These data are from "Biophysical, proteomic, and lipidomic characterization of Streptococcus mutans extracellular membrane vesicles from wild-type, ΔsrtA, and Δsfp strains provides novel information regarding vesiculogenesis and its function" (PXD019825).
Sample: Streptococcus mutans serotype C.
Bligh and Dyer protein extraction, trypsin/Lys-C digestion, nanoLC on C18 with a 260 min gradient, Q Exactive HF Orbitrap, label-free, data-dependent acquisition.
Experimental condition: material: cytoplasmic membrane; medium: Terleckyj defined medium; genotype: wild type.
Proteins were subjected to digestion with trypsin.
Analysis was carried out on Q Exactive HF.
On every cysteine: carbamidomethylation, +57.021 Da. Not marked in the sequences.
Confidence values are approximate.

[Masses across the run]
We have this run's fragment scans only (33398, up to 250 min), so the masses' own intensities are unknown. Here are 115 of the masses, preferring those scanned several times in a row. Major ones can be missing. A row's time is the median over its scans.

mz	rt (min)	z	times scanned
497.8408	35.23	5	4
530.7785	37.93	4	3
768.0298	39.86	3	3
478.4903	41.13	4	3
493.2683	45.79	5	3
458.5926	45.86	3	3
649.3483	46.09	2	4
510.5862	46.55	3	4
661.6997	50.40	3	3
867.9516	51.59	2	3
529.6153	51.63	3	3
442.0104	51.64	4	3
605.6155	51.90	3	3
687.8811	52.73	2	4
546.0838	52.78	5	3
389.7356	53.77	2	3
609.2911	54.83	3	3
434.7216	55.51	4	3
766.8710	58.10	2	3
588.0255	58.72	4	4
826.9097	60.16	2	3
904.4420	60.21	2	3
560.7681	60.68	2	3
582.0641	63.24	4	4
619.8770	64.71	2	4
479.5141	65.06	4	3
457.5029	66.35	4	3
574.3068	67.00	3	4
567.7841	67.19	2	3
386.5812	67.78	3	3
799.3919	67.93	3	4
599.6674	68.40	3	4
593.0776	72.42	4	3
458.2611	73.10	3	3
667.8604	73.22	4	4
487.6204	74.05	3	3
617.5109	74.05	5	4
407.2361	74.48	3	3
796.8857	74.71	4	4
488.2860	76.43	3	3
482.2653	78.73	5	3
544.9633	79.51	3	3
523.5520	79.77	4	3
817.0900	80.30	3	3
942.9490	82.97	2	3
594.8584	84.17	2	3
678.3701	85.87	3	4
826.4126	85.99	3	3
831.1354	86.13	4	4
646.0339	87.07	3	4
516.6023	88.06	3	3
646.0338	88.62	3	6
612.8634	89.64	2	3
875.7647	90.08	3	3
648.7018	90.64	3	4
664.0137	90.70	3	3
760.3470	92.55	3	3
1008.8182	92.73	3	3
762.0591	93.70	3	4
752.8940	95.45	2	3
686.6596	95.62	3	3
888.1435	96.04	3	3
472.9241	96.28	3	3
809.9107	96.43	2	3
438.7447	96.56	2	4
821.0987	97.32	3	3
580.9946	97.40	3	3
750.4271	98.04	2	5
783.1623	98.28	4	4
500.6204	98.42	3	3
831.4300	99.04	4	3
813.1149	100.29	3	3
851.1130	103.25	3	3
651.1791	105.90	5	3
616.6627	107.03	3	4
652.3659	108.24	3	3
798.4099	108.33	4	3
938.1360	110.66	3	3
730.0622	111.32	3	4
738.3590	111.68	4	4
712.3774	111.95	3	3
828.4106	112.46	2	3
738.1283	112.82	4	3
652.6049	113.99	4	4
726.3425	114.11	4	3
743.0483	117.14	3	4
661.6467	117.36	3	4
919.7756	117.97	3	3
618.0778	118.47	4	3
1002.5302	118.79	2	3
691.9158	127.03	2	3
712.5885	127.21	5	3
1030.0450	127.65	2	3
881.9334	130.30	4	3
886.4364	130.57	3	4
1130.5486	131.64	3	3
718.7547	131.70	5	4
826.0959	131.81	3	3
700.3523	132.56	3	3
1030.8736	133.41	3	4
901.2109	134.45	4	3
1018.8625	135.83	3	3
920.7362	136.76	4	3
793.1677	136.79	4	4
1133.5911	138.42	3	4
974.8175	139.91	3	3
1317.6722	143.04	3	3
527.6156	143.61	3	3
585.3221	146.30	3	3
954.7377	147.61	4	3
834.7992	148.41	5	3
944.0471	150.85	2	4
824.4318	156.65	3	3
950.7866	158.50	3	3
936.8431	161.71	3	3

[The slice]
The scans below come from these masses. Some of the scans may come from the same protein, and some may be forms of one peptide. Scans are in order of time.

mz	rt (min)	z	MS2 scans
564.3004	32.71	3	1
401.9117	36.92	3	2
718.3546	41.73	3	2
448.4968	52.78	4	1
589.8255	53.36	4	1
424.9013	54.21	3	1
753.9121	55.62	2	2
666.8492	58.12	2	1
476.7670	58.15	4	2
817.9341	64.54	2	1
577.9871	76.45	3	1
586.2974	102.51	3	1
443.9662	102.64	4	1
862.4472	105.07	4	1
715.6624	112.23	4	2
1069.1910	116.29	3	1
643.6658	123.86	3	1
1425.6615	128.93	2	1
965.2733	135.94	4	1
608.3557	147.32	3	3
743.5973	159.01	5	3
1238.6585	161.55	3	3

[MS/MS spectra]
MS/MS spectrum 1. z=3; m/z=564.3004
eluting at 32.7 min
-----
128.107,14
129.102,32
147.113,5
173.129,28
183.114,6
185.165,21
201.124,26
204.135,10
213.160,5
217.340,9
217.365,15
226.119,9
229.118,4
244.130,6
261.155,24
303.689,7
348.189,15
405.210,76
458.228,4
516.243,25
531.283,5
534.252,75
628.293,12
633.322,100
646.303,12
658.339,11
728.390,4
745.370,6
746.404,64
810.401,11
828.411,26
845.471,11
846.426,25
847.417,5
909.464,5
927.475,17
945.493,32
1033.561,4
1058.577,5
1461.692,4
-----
Peptide: VTVDKDSTVIVEGSGGK 0.99
Source protein: Chaperonin GroEL (groEL, Q8CWW6)
Assignments: 147.113 y1, 204.135 y2, 261.155 y3, 348.189 y4, 405.210 y5, 534.252 y6, 633.322 y7, 746.404 y8, 845.471 y9, 1033.561 y11, 201.124 b2, 658.339 b6, 745.370 b7, 846.426 b8, 945.493 b9, 1058.577 b10, 129.102 y1-18, 244.130 y3-17, 516.243 y6-18, 728.390 y8-18, 183.114 b2-18, 828.411 b8-18, 927.475 b9-18, 173.129 a2, 185.165 internal VI-28, 213.160 internal VI, 229.118 internal VE, 458.228 internal VDKD

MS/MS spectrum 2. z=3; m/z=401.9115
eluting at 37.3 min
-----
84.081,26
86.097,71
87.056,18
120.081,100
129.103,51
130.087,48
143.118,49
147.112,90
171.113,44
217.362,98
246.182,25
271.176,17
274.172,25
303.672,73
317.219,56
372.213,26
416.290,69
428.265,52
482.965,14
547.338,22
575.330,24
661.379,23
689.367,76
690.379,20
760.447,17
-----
Peptide: IRGTFNVVAVK 0.99
Source protein: Chaperonin GroEL (groEL, Q8CWW6)
Assignments: 147.112 y1, 246.182 y2, 317.219 y3, 416.290 y4, 428.265 b4, 575.330 b5, 689.367 b6, 129.103 y1-18, 130.087 y1-17, 547.338 a5, 661.379 a6, 143.118 internal VA-28, 171.113 internal VA, 84.081 imm. K-17, 86.097 imm. L/I, 87.056 imm. N, 120.081 imm. F

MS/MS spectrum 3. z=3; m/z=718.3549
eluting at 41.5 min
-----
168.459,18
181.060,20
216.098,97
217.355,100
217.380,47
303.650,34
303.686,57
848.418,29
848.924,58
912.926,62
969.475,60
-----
Peptide: SQIETATSDFDREKLQER 0.60
Source protein: Chaperonin GroEL (groEL, Q8CWW6), if the peptide is right
Assignments: 848.418 y14^2+, 912.926 y15^2+, 969.475 y16^2+, 216.098 b2, 848.924 y14^2+ M+1

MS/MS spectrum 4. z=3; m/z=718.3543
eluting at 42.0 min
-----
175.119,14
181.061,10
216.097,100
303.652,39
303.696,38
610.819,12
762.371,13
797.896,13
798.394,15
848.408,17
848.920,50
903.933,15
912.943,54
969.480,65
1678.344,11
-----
Peptide: SQIETATSDFDREKLQER 0.90
Source protein: Chaperonin GroEL (groEL, Q8CWW6)
Assignments: 175.119 y1, 610.819 y9^2+, 762.371 y12^2+, 797.896 y13^2+, 848.408 y14^2+, 912.943 y15^2+, 969.480 y16^2+, 216.097 b2, 903.933 y15-18^2+, 798.394 y13^2+ M+1

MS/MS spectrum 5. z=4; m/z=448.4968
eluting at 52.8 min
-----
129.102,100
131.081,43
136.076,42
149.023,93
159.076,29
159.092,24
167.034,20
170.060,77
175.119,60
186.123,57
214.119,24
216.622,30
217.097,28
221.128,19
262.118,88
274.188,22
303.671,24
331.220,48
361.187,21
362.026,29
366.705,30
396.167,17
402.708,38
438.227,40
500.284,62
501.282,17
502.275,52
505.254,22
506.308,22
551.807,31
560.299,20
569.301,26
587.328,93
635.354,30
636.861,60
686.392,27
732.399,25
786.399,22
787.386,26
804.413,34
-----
Peptide: GTFNVVAVKAPGFGDRR 0.99
Source protein: Chaperonin GroEL (groEL, Q8CWW6)
Assignments: 175.119 y1, 331.220 y2, 804.413 y7, 402.708 y7^2+, 438.227 y8^2+, 502.275 y9^2+, 551.807 y10^2+, 587.328 y11^2+, 636.861 y12^2+, 686.392 y13^2+, 159.076 b2, 786.399 y7-18, 787.386 y7-17, 131.081 a2, 262.118 internal GFG, 361.187 internal FNV

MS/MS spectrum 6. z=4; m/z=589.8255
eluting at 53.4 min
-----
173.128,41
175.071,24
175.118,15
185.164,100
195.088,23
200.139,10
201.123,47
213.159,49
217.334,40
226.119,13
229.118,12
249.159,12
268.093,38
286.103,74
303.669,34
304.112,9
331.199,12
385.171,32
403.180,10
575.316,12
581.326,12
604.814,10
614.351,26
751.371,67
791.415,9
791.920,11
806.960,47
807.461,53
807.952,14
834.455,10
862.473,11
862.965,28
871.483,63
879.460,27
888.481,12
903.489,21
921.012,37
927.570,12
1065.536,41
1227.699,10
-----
Peptide: DSTVIVEGSGGKEAVANRVNLIK 0.90
Source protein: Chaperonin GroEL (groEL, Q8CWW6)
Assignments: 927.570 y8, 806.960 y16^2+, 871.483 y17^2+, 581.326 y17^3+, 921.012 y18^2+, 614.351 y18^3+, 304.112 b3, 403.180 b4, 862.473 y17-18^2+, 862.965 y17-17^2+, 286.103 b3-18, 385.171 b4-18, 175.071 a2, 807.461 y16^2+ M+1

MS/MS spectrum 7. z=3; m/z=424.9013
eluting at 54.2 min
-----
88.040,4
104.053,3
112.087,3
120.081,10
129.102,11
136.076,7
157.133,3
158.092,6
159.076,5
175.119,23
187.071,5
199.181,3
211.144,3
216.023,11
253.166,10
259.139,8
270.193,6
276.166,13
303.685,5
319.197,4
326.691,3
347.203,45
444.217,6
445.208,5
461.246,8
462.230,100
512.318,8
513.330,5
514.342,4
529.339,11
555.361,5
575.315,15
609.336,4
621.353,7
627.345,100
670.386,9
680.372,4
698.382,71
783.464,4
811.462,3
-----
Peptide: LRIEDALN(deam)ATR 0.99
Source protein: Chaperonin GroEL (groEL, Q8CWW6)
Assignments: 175.119 y1, 276.166 y2, 347.203 y3, 462.230 y4, 575.315 y5, 270.193 b2, 512.318 b4, 627.345 b5, 698.382 b6, 811.462 b7, 158.092 y1-17, 259.139 y2-17, 444.217 y4-18, 445.208 y4-17, 253.166 b2-17, 609.336 b5-18, 680.372 b6-18, 670.386 a6, 159.076 internal DA-28, 187.071 internal DA, 88.040 imm. D, 112.087 imm. R-17

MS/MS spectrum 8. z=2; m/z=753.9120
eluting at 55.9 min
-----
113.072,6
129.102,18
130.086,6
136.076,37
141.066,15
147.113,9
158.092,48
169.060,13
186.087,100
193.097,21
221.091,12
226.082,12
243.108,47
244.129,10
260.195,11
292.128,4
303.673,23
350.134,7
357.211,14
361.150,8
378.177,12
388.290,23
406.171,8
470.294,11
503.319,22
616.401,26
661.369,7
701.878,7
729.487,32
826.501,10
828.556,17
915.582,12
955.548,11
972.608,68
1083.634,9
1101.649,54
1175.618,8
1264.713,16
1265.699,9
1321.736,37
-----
Peptide: NAGYEGSVIIDKLK 0.99
Source protein: Chaperonin GroEL (groEL, Q8CWW6)
Assignments: 147.113 y1, 260.195 y2, 388.290 y3, 503.319 y4, 616.401 y5, 729.487 y6, 828.556 y7, 915.582 y8, 972.608 y9, 1101.649 y10, 1264.713 y11, 1321.736 y12, 661.369 y12^2+, 186.087 b2, 243.108 b3, 406.171 b4, 129.102 y1-18, 130.086 y1-17, 1083.634 y10-18, 169.060 b2-17, 226.082 b3-17, 158.092 a2, 378.177 a4, 193.097 internal GY-28, 221.091 internal GY, 244.129 internal DK, 292.128 internal AGY, 350.134 internal GYE, 357.211 internal IDK, 470.294 internal IIDK, 136.076 imm. Y

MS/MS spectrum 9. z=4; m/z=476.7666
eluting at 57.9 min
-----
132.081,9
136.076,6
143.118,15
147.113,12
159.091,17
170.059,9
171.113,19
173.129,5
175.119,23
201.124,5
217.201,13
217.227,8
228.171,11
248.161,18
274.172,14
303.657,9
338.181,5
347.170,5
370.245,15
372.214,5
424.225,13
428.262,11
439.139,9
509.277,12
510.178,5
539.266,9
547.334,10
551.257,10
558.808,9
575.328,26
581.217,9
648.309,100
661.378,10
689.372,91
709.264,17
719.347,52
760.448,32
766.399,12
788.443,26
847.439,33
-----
Relative to scan 2, the neutral mass is about 700.32 Da heavier. The peaks in common include that scan's b4, b5 and b6. Shifted by that mass: that scan's y1 to 847.439 (y8 here).
Peptide: IRGTFNVVAVKAPGFGDR 0.99
Source protein: Chaperonin GroEL (groEL, Q8CWW6)
Assignments: 175.119 y1, 347.170 y3, 551.257 y5, 648.309 y6, 719.347 y7, 847.439 y8, 424.225 y8^2+, 509.277 y10^2+, 558.808 y11^2+, 428.262 b4, 575.328 b5, 689.372 b6, 788.443 b7, 547.334 a5, 661.378 a6, 760.448 a7, 143.118 internal VA-28, 171.113 internal VA, 228.171 internal VK, 370.245 internal AVKA

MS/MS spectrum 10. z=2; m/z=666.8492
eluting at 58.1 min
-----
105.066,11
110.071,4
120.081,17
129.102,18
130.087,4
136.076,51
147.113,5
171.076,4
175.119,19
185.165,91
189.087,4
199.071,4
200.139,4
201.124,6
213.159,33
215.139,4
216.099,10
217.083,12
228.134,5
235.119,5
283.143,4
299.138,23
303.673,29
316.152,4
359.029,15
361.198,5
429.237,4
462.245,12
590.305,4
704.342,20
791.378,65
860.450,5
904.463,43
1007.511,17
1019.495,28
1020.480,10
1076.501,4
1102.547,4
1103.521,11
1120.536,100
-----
Peptide: LVTDLSNQTWR 0.99
Source protein: SRPBCC family protein (IGS65_007940, A0AAX1K1N2)
Assignments: 175.119 y1, 361.198 y2, 462.245 y3, 590.305 y4, 704.342 y5, 791.378 y6, 904.463 y7, 1019.495 y8, 1120.536 y9, 213.159 b2, 429.237 b4, 185.165 a2, 189.087 internal TD-28, 199.071 internal TD-18, 201.124 internal VT, 217.083 internal TD, 316.152 internal VTD

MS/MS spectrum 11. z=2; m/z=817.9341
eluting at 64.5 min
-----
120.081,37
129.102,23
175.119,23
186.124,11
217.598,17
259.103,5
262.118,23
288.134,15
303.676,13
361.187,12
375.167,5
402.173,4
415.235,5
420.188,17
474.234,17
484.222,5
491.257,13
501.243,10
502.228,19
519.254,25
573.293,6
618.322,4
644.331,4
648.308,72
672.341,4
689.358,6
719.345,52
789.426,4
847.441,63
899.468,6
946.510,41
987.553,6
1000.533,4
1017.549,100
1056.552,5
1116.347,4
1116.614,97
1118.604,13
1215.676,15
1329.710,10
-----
Relative to scan 9, this peptide measures about 269.18 Da lighter. Recurring here: that scan's y1, y6, y7 and y8. Moved by the same mass: that scan's b6 to 420.188 (b4 here), b7 to 519.254 (b5 here).
Peptide: GTFNVVAVKAPGFGDR 0.99
Source protein: Chaperonin GroEL (groEL, Q8CWW6)
Assignments: 175.119 y1, 648.308 y6, 719.345 y7, 847.441 y8, 946.510 y9, 1017.549 y10, 1116.614 y11, 1215.676 y12, 1329.710 y13, 789.426 y15^2+, 420.188 b4, 519.254 b5, 618.322 b6, 689.358 b7, 987.553 b10, 1000.533 y10-17, 288.134 b3-18, 402.173 b4-18, 501.243 b5-18, 502.228 b5-17, 672.341 b7-17, 491.257 a5, 262.118 internal FN, 361.187 internal FNV, 120.081 imm. F

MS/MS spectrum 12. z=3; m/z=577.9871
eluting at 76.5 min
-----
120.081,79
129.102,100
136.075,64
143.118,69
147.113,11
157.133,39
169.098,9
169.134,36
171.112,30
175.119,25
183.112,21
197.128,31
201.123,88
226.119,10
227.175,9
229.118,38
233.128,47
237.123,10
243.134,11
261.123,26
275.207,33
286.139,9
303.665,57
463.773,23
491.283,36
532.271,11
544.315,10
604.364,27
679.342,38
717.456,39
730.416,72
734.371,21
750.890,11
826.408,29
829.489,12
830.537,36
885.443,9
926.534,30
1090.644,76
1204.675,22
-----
Peptide: VADLENPYLLITDKK 0.99
Source protein: Chaperonin GroEL (groEL, Q8CWW6)
Assignments: 147.113 y1, 275.207 y2, 491.283 y4, 604.364 y5, 717.456 y6, 830.537 y7, 1090.644 y9, 1204.675 y10, 171.112 b2, 286.139 b3, 129.102 y1-18, 143.118 a2, 136.075 imm. Y

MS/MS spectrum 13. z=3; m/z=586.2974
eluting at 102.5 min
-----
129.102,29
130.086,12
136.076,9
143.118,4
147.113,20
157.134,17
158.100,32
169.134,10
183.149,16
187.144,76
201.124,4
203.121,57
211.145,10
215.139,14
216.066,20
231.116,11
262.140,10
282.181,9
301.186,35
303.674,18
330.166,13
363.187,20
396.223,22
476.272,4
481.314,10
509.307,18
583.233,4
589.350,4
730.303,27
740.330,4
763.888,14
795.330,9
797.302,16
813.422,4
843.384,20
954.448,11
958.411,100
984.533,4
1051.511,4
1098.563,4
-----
Peptide: MVADLENPYLLITDK and a sodium ion in place of a proton (+21.982 Da), position not fixed by the fragments 0.90
Source protein: Chaperonin GroEL (groEL, Q8CWW6)
Assignments: 147.113 y1, 262.140 y2, 363.187 y3, 476.272 y4, 589.350 y5, 763.888 y13^2+, 813.422 y14^2+, 231.116 b2, 795.330 b7, 129.102 y1-18, 130.086 y1-17, 203.121 a2, 330.166 internal ITD, 136.076 imm. Y

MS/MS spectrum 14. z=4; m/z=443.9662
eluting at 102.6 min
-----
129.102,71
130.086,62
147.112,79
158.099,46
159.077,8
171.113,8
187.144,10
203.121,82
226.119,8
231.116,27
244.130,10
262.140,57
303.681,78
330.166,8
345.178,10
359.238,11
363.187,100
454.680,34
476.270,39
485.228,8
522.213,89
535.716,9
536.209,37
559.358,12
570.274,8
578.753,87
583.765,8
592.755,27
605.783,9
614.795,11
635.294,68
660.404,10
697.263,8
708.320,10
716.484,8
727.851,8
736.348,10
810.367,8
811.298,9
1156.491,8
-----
Compared with scan 13, the neutral mass is about 15.97 Da heavier. The peaks in common include scan 13's b2, y1, y2, y3 and y4. Shifted by that mass: scan 13's b7 to 811.298.
Peptide: MVADLENPYLLITDK with a calcium ion in place of two protons (+37.947 Da) (unlocalised) 0.90
Source protein: Chaperonin GroEL (groEL, Q8CWW6)
Assignments: 147.112 y1, 262.140 y2, 363.187 y3, 476.270 y4, 736.348 y12^2+, 231.116 b2, 811.298 b7, 129.102 y1-18, 130.086 y1-17, 244.130 y2-18, 345.178 y3-18, 203.121 a2, 171.113 internal VA, 330.166 internal ITD

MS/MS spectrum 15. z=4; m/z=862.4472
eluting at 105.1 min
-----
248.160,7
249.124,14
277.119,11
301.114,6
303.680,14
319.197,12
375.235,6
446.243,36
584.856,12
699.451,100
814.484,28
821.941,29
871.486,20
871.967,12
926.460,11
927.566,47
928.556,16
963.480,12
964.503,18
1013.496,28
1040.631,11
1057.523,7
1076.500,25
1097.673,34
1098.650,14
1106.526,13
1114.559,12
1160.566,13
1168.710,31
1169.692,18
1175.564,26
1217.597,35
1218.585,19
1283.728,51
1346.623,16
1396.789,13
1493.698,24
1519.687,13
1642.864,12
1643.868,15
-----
Peptide: LKNSSAGTGFNAANGEWVDMIDAGIIDPVKVTR 0.90
Source protein: Chaperonin GroEL (groEL, Q8CWW6)
Assignments: 375.235 y3, 699.451 y6, 814.484 y7, 927.566 y8, 1040.631 y9, 1097.673 y10, 1168.710 y11, 584.856 y11^2+, 1283.728 y12, 1396.789 y13, 1642.864 y15, 821.941 y15^2+, 871.486 y16^2+, 964.503 y17^2+, 1114.559 y20^2+, 963.480 b10, 1519.687 b16, 1175.564 b23^2+, 301.114 internal NGE, 1643.868 y15 M+1

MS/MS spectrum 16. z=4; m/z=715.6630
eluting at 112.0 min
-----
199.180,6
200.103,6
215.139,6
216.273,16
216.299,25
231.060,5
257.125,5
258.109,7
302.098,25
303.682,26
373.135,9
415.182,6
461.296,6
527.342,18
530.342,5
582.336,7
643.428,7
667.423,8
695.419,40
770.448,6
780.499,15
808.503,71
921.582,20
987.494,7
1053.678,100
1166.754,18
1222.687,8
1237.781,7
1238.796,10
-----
Peptide: TNRPLLIIADDVDGEALPTLVLNKIR 0.90
Source protein: Chaperonin GroEL (groEL, Q8CWW6)
Assignments: 530.342 y4, 643.428 y5, 1053.678 y9, 527.342 y9^2+, 1166.754 y10, 1237.781 y11, 582.336 b5, 695.419 b6, 808.503 b7, 921.582 b8, 461.296 b8^2+, 1222.687 b11, 667.423 a6, 215.139 internal TL, 231.060 internal DD, 258.109 internal GEA, 302.098 internal ADD, 373.135 internal DGEA, 415.182 internal IADD

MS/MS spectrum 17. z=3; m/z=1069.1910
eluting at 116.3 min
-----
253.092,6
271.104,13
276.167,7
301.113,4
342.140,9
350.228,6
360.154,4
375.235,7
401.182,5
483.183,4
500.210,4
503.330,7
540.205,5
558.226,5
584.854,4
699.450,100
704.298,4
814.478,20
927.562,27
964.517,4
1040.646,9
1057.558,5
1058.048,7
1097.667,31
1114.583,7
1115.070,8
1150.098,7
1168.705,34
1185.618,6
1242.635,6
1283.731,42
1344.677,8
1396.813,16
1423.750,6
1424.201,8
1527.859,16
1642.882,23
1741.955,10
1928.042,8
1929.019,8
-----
Against scan 15, the neutral mass is about 241.21 Da lighter. The peaks in common include that scan's y10, y11, y11^2+, y12, y13, y15, y17^2+ and y20^2+.
Peptide: NSSAGTGFNAANGEWVDMIDAGIIDPVKVTR 0.99
Source protein: Chaperonin GroEL (groEL, Q8CWW6)
Assignments: 276.167 y2, 375.235 y3, 503.330 y4, 699.450 y6, 350.228 y6^2+, 814.478 y7, 927.562 y8, 1040.646 y9, 1097.667 y10, 1168.705 y11, 584.854 y11^2+, 1283.731 y12, 1396.813 y13, 1527.859 y14, 1642.882 y15, 1741.955 y16, 1928.042 y17, 964.517 y17^2+, 1057.558 y19^2+, 1114.583 y20^2+, 1150.098 y21^2+, 1185.618 y22^2+, 1242.635 y23^2+, 1344.677 y25^2+, 360.154 b4, 271.104 b3-18, 342.140 b4-18, 500.210 b6-18, 704.298 b8-18, 301.113 internal NGE, 401.182 internal WVD

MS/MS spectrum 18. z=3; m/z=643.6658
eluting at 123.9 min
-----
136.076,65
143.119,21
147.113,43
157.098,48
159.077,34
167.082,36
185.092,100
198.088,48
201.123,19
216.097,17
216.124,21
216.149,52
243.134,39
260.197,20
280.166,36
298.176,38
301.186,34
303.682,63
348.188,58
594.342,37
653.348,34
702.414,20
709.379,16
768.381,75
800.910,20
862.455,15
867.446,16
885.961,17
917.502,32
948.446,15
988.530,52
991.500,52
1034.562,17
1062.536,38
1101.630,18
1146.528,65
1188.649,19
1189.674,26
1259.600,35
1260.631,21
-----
Peptide: no peptide assigned

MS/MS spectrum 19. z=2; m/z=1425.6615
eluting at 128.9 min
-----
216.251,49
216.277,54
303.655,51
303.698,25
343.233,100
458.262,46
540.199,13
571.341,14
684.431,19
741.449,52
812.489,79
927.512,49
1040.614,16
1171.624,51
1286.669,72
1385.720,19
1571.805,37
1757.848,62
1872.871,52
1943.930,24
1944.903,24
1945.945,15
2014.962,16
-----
Peptide: NSSAGTGFNAAN(deam)GEWVDMIDAGIIDPVK 0.95
Source protein: Chaperonin GroEL (groEL, Q8CWW6)
Assignments: 343.233 y3, 458.262 y4, 571.341 y5, 684.431 y6, 741.449 y7, 812.489 y8, 927.512 y9, 1040.614 y10, 1171.624 y11, 1286.669 y12, 1385.720 y13, 1571.805 y14, 1757.848 y16, 1872.871 y17, 1943.930 y18, 2014.962 y19

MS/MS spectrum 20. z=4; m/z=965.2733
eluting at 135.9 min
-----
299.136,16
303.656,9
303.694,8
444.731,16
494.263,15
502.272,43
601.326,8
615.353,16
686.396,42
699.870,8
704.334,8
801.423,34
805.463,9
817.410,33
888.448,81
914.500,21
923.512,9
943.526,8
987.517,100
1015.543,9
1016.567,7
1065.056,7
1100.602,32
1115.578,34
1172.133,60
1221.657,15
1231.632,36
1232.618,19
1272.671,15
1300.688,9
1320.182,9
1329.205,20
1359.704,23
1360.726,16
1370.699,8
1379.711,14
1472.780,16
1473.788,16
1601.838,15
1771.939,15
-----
Peptide: KAM(ox)LEDIAVLTGGTVITEDLGLELKDTTIDALGQAAR 0.90
Source protein: Chaperonin GroEL (groEL, Q8CWW6)
Assignments: 502.272 y5, 615.353 y6, 686.396 y7, 801.423 y8, 914.500 y9, 1015.543 y10, 1231.632 y12, 1359.704 y13, 1472.780 y14, 1601.838 y15, 1771.939 y17, 1065.056 y20^2+, 1115.578 y21^2+, 1172.133 y22^2+, 1221.657 y23^2+, 1300.688 y25^2+, 1329.205 y26^2+, 1379.711 y27^2+, 704.334 b6, 817.410 b7, 888.448 b8, 444.731 b8^2+, 987.517 b9, 494.263 b9^2+, 1100.602 b10, 601.326 b11^2+, 1320.182 y26-18^2+, 1370.699 y27-18^2+, 923.512 b9-64, 699.870 b14-18^2+, 1473.788 y14 M+1

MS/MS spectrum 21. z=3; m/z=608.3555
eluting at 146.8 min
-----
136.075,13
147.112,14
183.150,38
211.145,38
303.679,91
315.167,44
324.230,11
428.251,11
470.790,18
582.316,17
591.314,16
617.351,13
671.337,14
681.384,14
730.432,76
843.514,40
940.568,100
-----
Peptide: ISNIQDVLPLLEEVLK 0.99
Source protein: Chaperonin GroEL (groEL, Q8CWW6)
Assignments: 147.112 y1, 617.351 y5, 730.432 y6, 843.514 y7, 940.568 y8, 470.790 y8^2+, 315.167 b3, 428.251 b4, 671.337 b6, 183.150 internal LP-28, 211.145 internal LP, 324.230 internal LPL, 582.316 internal PLLEE, 681.384 internal PLLEEV

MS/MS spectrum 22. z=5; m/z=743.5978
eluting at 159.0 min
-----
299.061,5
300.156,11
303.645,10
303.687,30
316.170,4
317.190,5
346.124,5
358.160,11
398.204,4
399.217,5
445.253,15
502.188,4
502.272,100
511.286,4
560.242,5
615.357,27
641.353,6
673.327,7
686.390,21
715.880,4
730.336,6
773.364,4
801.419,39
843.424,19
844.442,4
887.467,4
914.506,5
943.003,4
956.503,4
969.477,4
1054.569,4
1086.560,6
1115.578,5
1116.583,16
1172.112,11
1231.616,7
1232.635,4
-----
Compared with scan 20, the neutral mass is about 144.11 Da lighter. The peaks in common include that scan's y5, y6, y7, y8, y9, y12, y21^2+ and y22^2+. Moved by the same mass: that scan's b9 to 843.424 (b8 here), b10 to 956.503 (b9 here).
Peptide: AMLEDIAVLTGGTVITEDLGLELKDTTIDALGQAAR 0.90
Source protein: Chaperonin GroEL (groEL, Q8CWW6)
Assignments: 317.190 y3, 445.253 y4, 502.272 y5, 615.357 y6, 686.390 y7, 801.419 y8, 914.506 y9, 1116.583 y11, 1231.616 y12, 1115.578 y21^2+, 1172.112 y22^2+, 316.170 b3, 560.242 b5, 673.327 b6, 843.424 b8, 956.503 b9, 300.156 internal DIA, 346.124 internal TED, 358.160 internal LED

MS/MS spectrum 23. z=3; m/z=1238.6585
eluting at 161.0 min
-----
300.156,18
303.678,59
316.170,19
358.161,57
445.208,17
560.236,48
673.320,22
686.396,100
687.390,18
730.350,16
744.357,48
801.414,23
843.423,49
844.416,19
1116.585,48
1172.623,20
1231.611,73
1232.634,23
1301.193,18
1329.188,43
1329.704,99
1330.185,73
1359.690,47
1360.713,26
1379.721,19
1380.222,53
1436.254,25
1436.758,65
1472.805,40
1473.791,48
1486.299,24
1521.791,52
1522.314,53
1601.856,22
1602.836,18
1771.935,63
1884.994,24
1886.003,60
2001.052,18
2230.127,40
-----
The same neutral mass as scan 22, at another charge, but 2 min later. The peaks in common include that scan's b3, b5, b6, b8, y7, y8, y11 and y12.
Peptide: AMLEDIAVLTGGTVITEDLGLELKDTTIDALGQAAR 0.90
Source protein: Chaperonin GroEL (groEL, Q8CWW6)
Assignments: 686.396 y7, 801.414 y8, 1116.585 y11, 1231.611 y12, 1359.690 y13, 1472.805 y14, 1601.856 y15, 1771.935 y17, 1884.994 y18, 2230.127 y21, 1329.188 y26^2+, 1379.721 y27^2+, 1436.254 y28^2+, 316.170 b3, 445.208 b4, 560.236 b5, 673.320 b6, 744.357 b7, 843.423 b8, 1232.634 parent-18^3+, 300.156 internal DIA, 358.161 internal LED, 1380.222 y27^2+ M+1, 1436.758 y28^2+ M+1

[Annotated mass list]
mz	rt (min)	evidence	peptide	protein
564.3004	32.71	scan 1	VTVDKDSTVIVEGSGGK	groEL
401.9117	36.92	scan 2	IRGTFNVVAVK	groEL
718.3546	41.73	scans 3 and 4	SQIETATSDFDREKLQER	groEL
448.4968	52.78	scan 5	GTFNVVAVKAPGFGDRR	groEL
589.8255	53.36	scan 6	DSTVIVEGSGGKEAVANRVNLIK	groEL
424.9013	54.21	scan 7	LRIEDALN(deam)ATR	groEL
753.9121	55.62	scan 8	NAGYEGSVIIDKLK	groEL
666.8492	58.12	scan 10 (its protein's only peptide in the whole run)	LVTDLSNQTWR	SRPBCC family protein (A0AAX1K1N2) (rests on one peptide)
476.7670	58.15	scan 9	IRGTFNVVAVKAPGFGDR	groEL
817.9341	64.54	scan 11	GTFNVVAVKAPGFGDR	groEL
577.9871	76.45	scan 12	VADLENPYLLITDKK	groEL
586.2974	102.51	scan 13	MVADLENPYLLITDK with a sodium ion in place of a proton (+21.982 Da); the site is not settled	groEL
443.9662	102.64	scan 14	MVADLENPYLLITDK plus a calcium ion in place of two protons (+37.947 Da), site not determined	groEL
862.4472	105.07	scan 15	LKNSSAGTGFNAANGEWVDMIDAGIIDPVKVTR	groEL
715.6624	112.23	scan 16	TNRPLLIIADDVDGEALPTLVLNKIR	groEL
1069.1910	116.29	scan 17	NSSAGTGFNAANGEWVDMIDAGIIDPVKVTR	groEL
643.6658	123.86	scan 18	unassigned	-
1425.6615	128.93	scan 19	NSSAGTGFNAAN(deam)GEWVDMIDAGIIDPVK	groEL
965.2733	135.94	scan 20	KAM(ox)LEDIAVLTGGTVITEDLGLELKDTTIDALGQAAR	groEL
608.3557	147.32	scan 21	ISNIQDVLPLLEEVLK	groEL
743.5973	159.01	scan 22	AMLEDIAVLTGGTVITEDLGLELKDTTIDALGQAAR	groEL
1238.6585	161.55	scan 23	AMLEDIAVLTGGTVITEDLGLELKDTTIDALGQAAR	groEL

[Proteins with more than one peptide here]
- Scans 1, 2, 4, 5, 6, 7, 8, 9, 11, 12, 13, 14, 15, 16, 17, 19, 20, 21, 22 and 23: 18 peptides of Chaperonin GroEL (groEL, Q8CWW6). These scans cover residues 209-366, 392-402 and 454-498 of its 542 residues. Scan 3 may belong here too.